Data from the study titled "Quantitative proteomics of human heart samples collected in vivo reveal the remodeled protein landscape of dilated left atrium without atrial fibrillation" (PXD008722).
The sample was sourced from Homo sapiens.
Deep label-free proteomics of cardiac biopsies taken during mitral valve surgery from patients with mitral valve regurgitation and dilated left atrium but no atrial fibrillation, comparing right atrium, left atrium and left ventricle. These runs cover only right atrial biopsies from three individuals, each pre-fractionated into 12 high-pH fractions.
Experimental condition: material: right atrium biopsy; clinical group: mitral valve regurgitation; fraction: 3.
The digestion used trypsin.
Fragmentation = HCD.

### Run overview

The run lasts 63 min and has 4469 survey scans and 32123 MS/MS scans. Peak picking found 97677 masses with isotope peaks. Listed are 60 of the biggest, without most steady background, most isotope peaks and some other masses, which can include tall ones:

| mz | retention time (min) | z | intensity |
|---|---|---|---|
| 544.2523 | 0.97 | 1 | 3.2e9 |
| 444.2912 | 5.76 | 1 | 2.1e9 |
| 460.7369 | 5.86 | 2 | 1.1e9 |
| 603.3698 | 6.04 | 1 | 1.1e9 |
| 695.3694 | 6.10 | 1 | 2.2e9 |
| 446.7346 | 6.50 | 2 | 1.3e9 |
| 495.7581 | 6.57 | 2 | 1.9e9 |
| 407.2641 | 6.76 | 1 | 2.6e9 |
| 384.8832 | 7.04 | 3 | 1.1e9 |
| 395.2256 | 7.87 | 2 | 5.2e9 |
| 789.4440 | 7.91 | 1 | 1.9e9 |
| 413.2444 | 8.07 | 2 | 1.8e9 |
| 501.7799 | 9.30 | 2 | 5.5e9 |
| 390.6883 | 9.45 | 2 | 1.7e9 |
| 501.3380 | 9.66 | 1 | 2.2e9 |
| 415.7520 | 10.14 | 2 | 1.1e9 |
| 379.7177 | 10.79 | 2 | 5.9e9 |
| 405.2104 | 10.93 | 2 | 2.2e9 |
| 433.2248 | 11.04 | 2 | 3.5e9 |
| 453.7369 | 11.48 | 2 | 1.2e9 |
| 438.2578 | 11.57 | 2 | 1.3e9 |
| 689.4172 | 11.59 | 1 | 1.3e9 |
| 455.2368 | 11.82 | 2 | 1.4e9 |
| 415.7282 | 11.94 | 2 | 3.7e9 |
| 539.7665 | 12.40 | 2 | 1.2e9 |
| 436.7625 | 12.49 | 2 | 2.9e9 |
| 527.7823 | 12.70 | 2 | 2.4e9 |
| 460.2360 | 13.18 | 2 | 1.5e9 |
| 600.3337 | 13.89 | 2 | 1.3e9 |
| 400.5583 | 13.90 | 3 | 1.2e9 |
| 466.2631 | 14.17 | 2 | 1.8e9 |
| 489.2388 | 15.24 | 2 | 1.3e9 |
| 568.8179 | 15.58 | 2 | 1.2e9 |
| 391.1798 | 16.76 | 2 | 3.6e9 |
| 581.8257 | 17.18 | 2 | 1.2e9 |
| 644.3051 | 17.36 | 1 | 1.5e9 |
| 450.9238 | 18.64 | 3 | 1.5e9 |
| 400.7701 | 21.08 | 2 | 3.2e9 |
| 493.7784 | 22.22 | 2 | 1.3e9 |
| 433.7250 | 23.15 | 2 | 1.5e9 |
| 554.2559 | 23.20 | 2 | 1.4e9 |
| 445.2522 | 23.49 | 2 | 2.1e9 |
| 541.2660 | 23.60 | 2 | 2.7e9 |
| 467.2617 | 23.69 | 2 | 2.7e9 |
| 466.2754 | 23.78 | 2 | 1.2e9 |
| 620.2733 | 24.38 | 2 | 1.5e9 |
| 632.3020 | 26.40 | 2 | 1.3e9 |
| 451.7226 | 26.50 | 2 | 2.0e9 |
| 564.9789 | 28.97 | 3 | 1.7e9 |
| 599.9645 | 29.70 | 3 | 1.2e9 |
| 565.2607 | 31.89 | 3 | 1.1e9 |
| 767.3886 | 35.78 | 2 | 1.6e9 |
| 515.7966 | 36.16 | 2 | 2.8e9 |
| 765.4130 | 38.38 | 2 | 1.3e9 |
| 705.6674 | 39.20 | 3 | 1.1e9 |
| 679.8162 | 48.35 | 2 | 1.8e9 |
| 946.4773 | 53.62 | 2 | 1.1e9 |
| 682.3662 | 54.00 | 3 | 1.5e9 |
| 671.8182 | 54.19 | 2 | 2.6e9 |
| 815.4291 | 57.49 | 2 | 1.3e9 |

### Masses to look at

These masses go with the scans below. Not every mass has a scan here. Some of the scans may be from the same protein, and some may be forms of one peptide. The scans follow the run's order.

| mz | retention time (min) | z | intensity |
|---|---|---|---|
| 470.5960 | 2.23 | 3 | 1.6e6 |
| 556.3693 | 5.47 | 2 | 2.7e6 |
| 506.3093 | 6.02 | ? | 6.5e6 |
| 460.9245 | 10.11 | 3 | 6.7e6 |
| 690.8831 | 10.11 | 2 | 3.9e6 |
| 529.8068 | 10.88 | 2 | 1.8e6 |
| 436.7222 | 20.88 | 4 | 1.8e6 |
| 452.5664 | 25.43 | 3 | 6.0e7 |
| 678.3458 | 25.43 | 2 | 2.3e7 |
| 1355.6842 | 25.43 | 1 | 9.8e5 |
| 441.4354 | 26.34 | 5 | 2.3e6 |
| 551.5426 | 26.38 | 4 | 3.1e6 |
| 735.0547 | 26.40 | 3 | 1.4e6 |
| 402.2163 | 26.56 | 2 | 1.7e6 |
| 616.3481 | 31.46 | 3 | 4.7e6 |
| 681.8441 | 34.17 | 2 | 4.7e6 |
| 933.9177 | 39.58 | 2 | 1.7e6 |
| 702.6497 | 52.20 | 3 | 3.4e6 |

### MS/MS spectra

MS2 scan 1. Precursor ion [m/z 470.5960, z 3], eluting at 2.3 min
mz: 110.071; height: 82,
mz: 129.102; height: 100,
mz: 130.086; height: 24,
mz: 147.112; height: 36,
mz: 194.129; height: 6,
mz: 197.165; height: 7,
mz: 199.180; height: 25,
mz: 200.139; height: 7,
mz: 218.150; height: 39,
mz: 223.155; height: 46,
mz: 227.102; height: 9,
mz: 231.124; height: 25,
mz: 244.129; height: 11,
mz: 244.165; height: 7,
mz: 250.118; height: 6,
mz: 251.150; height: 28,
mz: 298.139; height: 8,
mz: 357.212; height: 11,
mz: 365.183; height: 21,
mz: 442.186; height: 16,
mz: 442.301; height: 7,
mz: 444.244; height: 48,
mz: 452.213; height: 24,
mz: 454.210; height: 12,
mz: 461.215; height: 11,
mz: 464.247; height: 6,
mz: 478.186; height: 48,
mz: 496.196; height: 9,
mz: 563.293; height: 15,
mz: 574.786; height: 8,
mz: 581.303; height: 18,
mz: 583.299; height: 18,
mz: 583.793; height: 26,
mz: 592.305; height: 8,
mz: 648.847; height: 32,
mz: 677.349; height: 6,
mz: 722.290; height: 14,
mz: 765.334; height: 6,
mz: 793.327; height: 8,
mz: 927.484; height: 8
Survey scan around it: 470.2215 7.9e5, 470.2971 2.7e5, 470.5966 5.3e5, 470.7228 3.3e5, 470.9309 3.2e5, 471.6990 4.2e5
Likeliest peptide: ILQQHEEEKKK
Match confidence: 90%
From: Coiled-coil domain-containing protein 69 (CCDC69, A6NI79)
Fragment annotation: 110.071: immonium H; 129.102: y1-H2O; 130.086: y1-NH3; 147.112: y1; 199.180: a2; 464.247: y7++; 583.299: y9-H2O++; 583.793: y9-NH3++; 592.305: y9++; 648.847: y10++; 927.484: y7

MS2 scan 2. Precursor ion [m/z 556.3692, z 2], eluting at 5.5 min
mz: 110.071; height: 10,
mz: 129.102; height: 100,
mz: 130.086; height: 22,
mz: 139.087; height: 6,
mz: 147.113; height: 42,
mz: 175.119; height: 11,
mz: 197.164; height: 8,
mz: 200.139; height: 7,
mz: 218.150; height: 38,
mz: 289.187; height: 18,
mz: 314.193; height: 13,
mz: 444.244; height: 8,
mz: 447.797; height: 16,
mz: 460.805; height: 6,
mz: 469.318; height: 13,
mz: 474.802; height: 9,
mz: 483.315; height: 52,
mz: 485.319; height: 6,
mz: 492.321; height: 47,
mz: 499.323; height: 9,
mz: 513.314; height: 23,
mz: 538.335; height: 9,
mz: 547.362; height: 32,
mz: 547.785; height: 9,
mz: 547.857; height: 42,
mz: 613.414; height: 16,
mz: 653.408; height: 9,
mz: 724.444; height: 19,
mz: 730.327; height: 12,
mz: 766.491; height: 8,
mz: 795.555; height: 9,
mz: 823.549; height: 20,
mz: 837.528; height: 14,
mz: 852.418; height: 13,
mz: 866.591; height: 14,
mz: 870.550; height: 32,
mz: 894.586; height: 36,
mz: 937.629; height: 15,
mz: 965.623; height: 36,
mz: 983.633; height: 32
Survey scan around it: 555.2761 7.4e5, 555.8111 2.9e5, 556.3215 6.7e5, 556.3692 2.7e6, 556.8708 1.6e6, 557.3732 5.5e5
Likeliest peptide: KISRKPLAAK
Match confidence: 99%
From: Ras suppressor protein 1 (RSU1, Q15404)
Fragment annotation: 129.102: y1-H2O; 130.086: y1-NH3; 147.113: y1; 200.139: y2-H2O; 218.150: y2; 289.187: y3; 447.797: b8++; 474.802: b9-NH3++; 483.315: b9++; 485.319: b4; 492.321: y9++; 499.323: y5; 547.362: precursor-H2O++; 547.857: precursor-NH3++; 613.414: b5; 766.491: y7-NH3; 795.555: a7; 823.549: b7; 866.591: a8; 870.550: y8; 894.586: b8; 937.629: a9; 965.623: b9; 983.633: y9

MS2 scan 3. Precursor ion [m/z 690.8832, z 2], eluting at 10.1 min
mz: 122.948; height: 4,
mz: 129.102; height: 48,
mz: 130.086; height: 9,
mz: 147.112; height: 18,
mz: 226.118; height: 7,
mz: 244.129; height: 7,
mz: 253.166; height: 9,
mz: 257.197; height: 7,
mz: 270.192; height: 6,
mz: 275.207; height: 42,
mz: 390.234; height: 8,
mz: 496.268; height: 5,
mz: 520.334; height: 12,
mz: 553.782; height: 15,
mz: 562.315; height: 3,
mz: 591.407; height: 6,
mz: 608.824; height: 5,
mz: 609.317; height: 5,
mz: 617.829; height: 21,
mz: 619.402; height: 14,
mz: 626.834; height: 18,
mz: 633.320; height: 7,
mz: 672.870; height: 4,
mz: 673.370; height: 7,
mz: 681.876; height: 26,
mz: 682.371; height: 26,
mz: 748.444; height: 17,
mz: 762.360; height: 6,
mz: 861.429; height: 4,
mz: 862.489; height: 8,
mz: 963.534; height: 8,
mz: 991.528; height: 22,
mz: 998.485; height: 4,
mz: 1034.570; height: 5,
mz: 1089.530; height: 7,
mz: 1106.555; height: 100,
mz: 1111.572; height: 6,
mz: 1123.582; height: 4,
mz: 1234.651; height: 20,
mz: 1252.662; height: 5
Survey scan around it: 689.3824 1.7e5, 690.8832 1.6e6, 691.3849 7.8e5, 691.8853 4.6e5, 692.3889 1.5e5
Likeliest peptide: IRLHVENEDKK
Match confidence: 99%
From: Coatomer subunit delta (ARCN1, P48444)
Fragment annotation: 129.102: y1-H2O; 130.086: y1-NH3; 147.112: y1; 244.129: int. DK; 253.166: b2-NH3; 257.197: y2-H2O; 270.192: b2; 275.207: y2; 390.234: y3; 496.268: b8++; 520.334: b4; 553.782: b9++; 591.407: a5; 608.824: b10-H2O++; 609.317: b10-NH3++; 617.829: b10++; 619.402: b5; 633.320: y5; 681.876: precursor-H2O++; 682.371: precursor-NH3++; 748.444: b6; 762.360: y6; 861.429: y7; 862.489: b7; 963.534: a8; 991.528: b8; 998.485: y8; 1089.530: b9-NH3; 1106.555: b9; 1111.572: y9; 1234.651: b10

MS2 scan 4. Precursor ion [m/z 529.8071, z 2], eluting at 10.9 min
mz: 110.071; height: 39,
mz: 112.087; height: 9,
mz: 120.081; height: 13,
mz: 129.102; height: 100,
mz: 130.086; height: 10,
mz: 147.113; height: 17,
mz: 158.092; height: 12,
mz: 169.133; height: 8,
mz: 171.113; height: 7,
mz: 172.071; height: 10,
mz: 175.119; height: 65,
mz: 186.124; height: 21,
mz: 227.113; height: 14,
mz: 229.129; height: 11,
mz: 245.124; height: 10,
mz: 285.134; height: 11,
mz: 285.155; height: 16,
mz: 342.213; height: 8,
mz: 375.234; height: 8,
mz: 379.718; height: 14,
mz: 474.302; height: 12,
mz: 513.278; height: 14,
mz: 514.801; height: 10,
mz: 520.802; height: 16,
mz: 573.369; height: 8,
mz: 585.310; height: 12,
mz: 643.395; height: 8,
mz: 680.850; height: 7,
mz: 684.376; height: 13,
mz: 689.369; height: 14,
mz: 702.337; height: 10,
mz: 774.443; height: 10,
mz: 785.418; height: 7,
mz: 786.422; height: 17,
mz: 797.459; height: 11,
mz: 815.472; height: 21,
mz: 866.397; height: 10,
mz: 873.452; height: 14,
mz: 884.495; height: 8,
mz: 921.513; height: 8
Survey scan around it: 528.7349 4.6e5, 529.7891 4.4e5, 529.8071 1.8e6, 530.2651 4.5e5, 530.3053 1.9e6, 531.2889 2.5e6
Likeliest peptide: SRNQVVLSR
Match confidence: 99%
From: Coiled-coil domain-containing protein 69 (CCDC69, A6NI79)
Fragment annotation: 112.087: immonium R-NH3; 158.092: y1-NH3; 175.119: y1; 227.113: b2-NH3; 245.124: y2-NH3; 342.213: y6-H2O++; 375.234: y3; 474.302: y4; 520.802: precursor-H2O++; 573.369: y5; 585.310: b5; 684.376: b6; 797.459: b7; 815.472: y7; 884.495: b8

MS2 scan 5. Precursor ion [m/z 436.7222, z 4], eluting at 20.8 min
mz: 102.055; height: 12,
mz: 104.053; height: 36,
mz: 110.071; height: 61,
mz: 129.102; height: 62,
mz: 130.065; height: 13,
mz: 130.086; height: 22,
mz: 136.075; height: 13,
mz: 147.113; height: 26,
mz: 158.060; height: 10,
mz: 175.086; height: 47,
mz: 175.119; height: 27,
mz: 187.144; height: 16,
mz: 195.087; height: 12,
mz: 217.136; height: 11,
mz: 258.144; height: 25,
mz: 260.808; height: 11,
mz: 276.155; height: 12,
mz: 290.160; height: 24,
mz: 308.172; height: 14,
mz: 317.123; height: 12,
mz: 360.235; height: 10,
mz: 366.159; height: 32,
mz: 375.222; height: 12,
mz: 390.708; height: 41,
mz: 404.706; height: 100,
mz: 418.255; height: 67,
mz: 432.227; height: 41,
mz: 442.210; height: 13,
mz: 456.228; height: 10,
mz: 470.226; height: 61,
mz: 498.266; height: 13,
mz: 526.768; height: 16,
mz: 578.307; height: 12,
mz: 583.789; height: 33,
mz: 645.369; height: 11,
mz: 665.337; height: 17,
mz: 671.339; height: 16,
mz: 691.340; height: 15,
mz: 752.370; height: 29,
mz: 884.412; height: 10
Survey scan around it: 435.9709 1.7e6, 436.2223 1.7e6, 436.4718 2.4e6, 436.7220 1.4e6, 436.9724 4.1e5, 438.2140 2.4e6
Likeliest peptide: LKSEGETIMSSSMGKR via the M+3 peak
Match confidence: 90%
From: Coatomer subunit delta (ARCN1, P48444)
Fragment annotation: 102.055: immonium E; 104.053: immonium M; 175.119: y1; 258.144: b5++; 360.235: y3; 442.210: y8++; 578.307: y5; 665.337: y6; 752.370: y7

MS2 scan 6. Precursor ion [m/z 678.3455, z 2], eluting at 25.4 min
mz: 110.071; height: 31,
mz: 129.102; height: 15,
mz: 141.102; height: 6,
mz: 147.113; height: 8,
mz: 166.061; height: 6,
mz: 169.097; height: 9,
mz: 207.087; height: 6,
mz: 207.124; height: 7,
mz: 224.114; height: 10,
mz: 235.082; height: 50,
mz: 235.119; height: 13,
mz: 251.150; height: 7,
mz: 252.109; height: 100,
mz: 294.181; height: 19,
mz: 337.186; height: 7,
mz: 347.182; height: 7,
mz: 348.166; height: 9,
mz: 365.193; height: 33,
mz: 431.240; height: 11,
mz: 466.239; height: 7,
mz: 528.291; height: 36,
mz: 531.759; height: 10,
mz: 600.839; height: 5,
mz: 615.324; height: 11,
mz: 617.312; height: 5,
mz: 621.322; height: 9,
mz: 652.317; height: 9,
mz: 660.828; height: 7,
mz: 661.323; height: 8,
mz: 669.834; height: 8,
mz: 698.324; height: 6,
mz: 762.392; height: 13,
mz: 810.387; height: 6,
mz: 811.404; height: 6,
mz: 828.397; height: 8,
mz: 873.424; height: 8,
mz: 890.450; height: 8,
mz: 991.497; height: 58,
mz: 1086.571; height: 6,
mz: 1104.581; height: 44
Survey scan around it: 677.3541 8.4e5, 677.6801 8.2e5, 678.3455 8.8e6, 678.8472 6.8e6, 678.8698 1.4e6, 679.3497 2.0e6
Likeliest peptide: NHLTQFSPHFK
Match confidence: 99%
From: Glycogen debranching enzyme (AGL, P35573)
Fragment annotation: 110.071: immonium H; 129.102: y1-H2O; 147.113: y1; 207.124: int. PH-CO; 224.114: a2; 235.082: b2-NH3; 235.119: int. PH; 251.150: int. HL; 252.109: b2; 294.181: y2; 347.182: b3-H2O; 348.166: b3-NH3; 365.193: b3; 431.240: y3; 466.239: b4; 528.291: y4; 531.759: b9++; 615.324: y5; 621.322: y10++; 669.834: precursor-NH3++; 762.392: y6; 810.387: b7-H2O; 828.397: b7; 873.424: y7-NH3; 890.450: y7; 991.497: y8; 1086.571: y9-H2O; 1104.581: y9

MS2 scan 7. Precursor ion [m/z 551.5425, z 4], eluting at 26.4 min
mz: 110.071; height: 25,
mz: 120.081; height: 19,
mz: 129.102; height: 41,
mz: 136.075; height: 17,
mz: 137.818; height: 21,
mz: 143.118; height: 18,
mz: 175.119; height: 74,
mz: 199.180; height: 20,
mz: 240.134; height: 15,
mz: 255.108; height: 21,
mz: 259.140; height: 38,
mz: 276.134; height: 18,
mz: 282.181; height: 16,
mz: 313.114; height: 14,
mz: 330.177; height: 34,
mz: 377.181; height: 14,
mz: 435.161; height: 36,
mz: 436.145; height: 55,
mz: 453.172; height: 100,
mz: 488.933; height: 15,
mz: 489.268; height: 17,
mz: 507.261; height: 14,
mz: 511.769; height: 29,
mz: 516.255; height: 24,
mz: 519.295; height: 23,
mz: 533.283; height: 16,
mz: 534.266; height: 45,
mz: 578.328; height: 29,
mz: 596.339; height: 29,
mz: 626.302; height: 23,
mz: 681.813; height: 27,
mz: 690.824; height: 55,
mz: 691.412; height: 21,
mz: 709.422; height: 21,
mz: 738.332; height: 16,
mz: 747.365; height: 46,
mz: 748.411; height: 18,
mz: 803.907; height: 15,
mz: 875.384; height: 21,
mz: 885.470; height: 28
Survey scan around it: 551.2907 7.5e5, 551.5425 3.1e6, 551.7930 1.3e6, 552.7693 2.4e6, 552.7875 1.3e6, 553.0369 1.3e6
Likeliest peptide: EKGIPALIENDHHMNSIRK via the M+1 peak
Match confidence: 90%
From: Glycogen debranching enzyme (AGL, P35573)
Fragment annotation: 110.071: immonium H; 129.102: y1-H2O; 240.134: b2-H2O; 282.181: int. IPA; 511.769: y8++; 578.328: b6-H2O; 596.339: b6; 626.302: y10++; 681.813: y11-H2O++; 690.824: y11++; 691.412: b7-H2O; 709.422: b7; 747.365: y12++; 748.411: y6; 803.907: y13++; 885.470: y7

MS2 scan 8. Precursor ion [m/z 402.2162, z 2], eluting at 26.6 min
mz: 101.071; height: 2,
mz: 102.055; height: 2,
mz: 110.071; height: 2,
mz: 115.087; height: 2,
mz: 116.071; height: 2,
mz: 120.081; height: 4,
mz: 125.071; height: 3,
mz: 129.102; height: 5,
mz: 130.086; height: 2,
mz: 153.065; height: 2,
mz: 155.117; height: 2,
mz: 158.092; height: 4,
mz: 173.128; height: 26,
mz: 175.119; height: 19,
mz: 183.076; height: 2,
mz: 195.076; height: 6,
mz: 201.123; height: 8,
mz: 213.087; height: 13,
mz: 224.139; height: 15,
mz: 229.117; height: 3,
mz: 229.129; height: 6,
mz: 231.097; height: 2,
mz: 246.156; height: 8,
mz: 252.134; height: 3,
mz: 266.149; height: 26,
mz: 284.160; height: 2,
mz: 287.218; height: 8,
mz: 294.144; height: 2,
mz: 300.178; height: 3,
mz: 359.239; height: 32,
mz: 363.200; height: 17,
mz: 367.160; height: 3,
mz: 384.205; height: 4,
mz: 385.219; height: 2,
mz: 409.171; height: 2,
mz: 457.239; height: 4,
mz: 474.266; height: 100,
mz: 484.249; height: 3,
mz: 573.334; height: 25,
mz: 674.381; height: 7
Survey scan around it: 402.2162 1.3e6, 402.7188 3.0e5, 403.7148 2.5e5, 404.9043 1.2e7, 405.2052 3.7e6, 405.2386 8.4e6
Likeliest peptide: (ac)-STVDLAR
Match confidence: 99%
From: Prostamide/prostaglandin F synthase (PRXL2B, Q8TBF2)
Fragment annotation: 102.055: a1; 158.092: y1-NH3; 173.128: int. TV-CO; 175.119: y1; 201.123: int. TV; 213.087: b2-H2O; 229.117: int. DL; 229.129: y2-NH3; 231.097: b2; 246.156: y2; 359.239: y3; 457.239: y4-NH3; 474.266: y4; 573.334: y5; 674.381: y6

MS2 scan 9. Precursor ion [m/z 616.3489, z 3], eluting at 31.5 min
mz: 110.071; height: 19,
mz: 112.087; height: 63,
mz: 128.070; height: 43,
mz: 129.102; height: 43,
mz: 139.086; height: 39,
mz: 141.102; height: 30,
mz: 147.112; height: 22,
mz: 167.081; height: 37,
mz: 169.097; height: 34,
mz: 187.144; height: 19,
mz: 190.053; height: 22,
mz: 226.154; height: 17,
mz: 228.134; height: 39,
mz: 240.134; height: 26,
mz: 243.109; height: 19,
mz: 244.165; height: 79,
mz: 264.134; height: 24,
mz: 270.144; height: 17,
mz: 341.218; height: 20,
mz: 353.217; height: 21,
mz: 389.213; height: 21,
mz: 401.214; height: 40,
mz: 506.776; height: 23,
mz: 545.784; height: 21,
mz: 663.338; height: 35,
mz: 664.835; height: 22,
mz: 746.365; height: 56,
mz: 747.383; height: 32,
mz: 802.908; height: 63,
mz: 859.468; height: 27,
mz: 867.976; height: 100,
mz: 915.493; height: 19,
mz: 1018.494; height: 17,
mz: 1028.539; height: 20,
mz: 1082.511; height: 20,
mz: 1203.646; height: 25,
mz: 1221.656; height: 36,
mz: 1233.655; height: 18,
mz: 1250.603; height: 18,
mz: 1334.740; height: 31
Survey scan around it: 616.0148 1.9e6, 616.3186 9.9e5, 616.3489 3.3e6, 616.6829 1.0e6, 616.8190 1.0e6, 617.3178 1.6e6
Likeliest peptide: unknown

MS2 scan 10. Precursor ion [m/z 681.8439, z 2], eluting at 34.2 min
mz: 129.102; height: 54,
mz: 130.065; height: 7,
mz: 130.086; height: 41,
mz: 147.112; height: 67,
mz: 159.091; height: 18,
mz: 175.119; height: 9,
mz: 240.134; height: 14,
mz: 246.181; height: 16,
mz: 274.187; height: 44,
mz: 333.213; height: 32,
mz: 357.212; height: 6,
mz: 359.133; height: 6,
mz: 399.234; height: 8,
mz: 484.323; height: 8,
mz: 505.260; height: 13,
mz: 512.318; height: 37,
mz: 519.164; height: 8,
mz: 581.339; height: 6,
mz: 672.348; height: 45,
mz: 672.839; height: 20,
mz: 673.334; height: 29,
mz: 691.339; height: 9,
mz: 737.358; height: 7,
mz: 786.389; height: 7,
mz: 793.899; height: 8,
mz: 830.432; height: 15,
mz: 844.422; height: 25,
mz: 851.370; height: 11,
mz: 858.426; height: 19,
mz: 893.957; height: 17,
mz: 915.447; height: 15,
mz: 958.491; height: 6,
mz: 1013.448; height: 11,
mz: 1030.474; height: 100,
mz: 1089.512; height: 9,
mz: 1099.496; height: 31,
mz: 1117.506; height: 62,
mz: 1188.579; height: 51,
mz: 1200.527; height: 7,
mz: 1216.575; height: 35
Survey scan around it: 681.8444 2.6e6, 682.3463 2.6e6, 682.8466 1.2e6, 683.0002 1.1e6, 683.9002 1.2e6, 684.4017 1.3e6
Likeliest peptide: RELIC(cam)WGDSVK
Match confidence: 99%
From: Glycogen debranching enzyme (AGL, P35573)
Fragment annotation: 129.102: y1-H2O; 130.086: y1-NH3; 147.112: y1; 159.091: immonium W; 246.181: y2; 333.213: y3; 359.133: int. WGD; 399.234: b3; 484.323: a4; 505.260: y5; 512.318: b4; 519.164: int. C(cam)WGD; 672.348: b5; 672.839: precursor-H2O++; 673.334: precursor-NH3++; 691.339: y6; 830.432: a6; 851.370: y7; 858.426: b6; 915.447: b7; 1013.448: b8-NH3; 1030.474: b8; 1089.512: a9; 1099.496: b9-H2O; 1117.506: b9; 1188.579: y10-H2O; 1216.575: b10

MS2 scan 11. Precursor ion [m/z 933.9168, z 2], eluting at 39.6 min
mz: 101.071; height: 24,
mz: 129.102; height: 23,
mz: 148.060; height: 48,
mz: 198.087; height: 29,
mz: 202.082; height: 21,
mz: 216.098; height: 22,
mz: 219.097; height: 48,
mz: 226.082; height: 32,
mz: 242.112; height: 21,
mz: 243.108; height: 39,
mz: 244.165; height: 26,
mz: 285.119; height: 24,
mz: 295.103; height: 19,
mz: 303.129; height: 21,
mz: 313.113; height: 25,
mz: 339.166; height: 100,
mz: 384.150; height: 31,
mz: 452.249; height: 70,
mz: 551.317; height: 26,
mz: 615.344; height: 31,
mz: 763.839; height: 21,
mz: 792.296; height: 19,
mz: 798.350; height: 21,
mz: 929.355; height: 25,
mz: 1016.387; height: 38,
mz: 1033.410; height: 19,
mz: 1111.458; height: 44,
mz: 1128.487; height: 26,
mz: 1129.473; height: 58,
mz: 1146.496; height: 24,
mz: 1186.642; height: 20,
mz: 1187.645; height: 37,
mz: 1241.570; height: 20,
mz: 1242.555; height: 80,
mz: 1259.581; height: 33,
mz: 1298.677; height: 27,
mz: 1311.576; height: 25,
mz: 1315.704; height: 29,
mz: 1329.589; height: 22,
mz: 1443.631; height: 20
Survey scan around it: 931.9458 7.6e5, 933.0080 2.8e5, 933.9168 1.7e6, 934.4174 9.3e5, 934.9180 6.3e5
Likeliest peptide: QNSAYNMHSILSNTSAE
Match confidence: 90%
From: Serine/threonine-protein phosphatase 2A 56 kDa regulatory subunit alpha isoform (PPP2R5A, Q15172)
Fragment annotation: 101.071: a1; 148.060: y1; 198.087: int. NT-H2O; 202.082: int. NS; 216.098: int. NT; 219.097: y2; 226.082: b2-NH3; 243.108: b2; 285.119: int. SNT-H2O; 303.129: int. SNT; 313.113: b3-NH3; 384.150: b4-NH3; 792.296: b7-NH3; 929.355: b8-NH3; 1016.387: b9-NH3; 1033.410: b9; 1128.487: b10-H2O; 1129.473: b10-NH3; 1146.496: b10; 1241.570: b11-H2O; 1242.555: b11-NH3; 1259.581: b11; 1329.589: b12-NH3; 1443.631: b13-NH3

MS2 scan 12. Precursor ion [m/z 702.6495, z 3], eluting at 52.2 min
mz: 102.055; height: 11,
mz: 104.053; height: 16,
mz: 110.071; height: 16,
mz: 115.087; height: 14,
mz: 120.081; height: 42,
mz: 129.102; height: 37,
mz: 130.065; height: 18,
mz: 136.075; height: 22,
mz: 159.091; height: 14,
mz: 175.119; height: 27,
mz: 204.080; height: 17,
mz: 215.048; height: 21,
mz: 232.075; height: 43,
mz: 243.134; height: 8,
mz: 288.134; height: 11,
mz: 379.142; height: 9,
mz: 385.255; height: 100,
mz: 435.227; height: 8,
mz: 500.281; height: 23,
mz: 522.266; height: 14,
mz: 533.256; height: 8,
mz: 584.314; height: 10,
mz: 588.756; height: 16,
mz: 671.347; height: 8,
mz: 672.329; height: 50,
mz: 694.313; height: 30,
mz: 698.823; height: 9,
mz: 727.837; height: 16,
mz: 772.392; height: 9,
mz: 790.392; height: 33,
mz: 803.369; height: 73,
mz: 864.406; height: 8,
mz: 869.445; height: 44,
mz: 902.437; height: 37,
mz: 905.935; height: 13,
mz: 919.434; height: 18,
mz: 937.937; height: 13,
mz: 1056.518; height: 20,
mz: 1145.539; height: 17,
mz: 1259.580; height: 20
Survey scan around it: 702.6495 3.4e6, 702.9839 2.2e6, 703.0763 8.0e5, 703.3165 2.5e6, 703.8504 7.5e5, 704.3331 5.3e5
Likeliest peptide: AC(cam)FLM(ox)AHNGWVMGDDPLR
Match confidence: 99%
From: Glycogen debranching enzyme (AGL, P35573)
Fragment annotation: 104.053: immonium M; 110.071: immonium H; 120.081: immonium F; 159.091: immonium W; 175.119: y1; 204.080: a2; 232.075: b2; 379.142: b3; 385.255: y3; 500.281: y4; 672.329: y6; 698.823: y12++; 803.369: y7; 864.406: y15++; 902.437: y8; 905.935: y16-CH4SO++; 937.937: y16++; 1145.539: y10; 1259.580: y11

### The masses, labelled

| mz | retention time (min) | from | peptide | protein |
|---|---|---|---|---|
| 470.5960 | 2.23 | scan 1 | ILQQHEEEKKK | CCDC69 |
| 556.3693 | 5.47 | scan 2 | KISRKPLAAK | RSU1 |
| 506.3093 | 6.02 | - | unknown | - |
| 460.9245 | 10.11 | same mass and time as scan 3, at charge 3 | IRLHVENEDKK | ARCN1 |
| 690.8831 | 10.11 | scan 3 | IRLHVENEDKK | ARCN1 |
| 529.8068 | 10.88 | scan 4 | SRNQVVLSR | CCDC69 |
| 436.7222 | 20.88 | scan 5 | LKSEGETIMSSSMGKR via the M+3 peak | ARCN1 |
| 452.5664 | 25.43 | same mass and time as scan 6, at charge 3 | NHLTQFSPHFK | AGL |
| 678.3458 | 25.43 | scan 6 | NHLTQFSPHFK | AGL |
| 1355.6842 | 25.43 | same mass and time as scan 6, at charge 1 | NHLTQFSPHFK | AGL |
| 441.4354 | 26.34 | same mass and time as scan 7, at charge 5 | EKGIPALIENDHHMNSIRK via the M+1 peak | AGL |
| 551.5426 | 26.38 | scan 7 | EKGIPALIENDHHMNSIRK via the M+1 peak | AGL |
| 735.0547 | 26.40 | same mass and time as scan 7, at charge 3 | EKGIPALIENDHHMNSIRK via the M+1 peak | AGL |
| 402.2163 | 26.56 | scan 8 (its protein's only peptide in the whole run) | (ac)-STVDLAR | PRXL2B (rests on one peptide) |
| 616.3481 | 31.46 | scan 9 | unknown | - |
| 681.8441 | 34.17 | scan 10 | RELIC(cam)WGDSVK | AGL |
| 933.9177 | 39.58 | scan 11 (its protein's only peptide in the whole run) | QNSAYNMHSILSNTSAE | PPP2R5A (rests on one peptide) |
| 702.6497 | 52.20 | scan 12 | AC(cam)FLM(ox)AHNGWVMGDDPLR | AGL |

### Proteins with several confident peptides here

- Scans 1 and 4: 2 peptides of Coiled-coil domain-containing protein 69 (CCDC69, A6NI79). These scans cover residues 63-73 and 230-238 of its 296 residues.
- Scans 3 and 5: 2 peptides of Coatomer subunit delta (ARCN1, P48444). These scans cover residues 242-257 and 313-323 of its 511 residues.
- Scans 6, 7, 10 and 12: 4 peptides of Glycogen debranching enzyme (AGL, P35573). These scans cover residues 268-286, 452-469, 482-492 and 865-875 of its 1532 residues.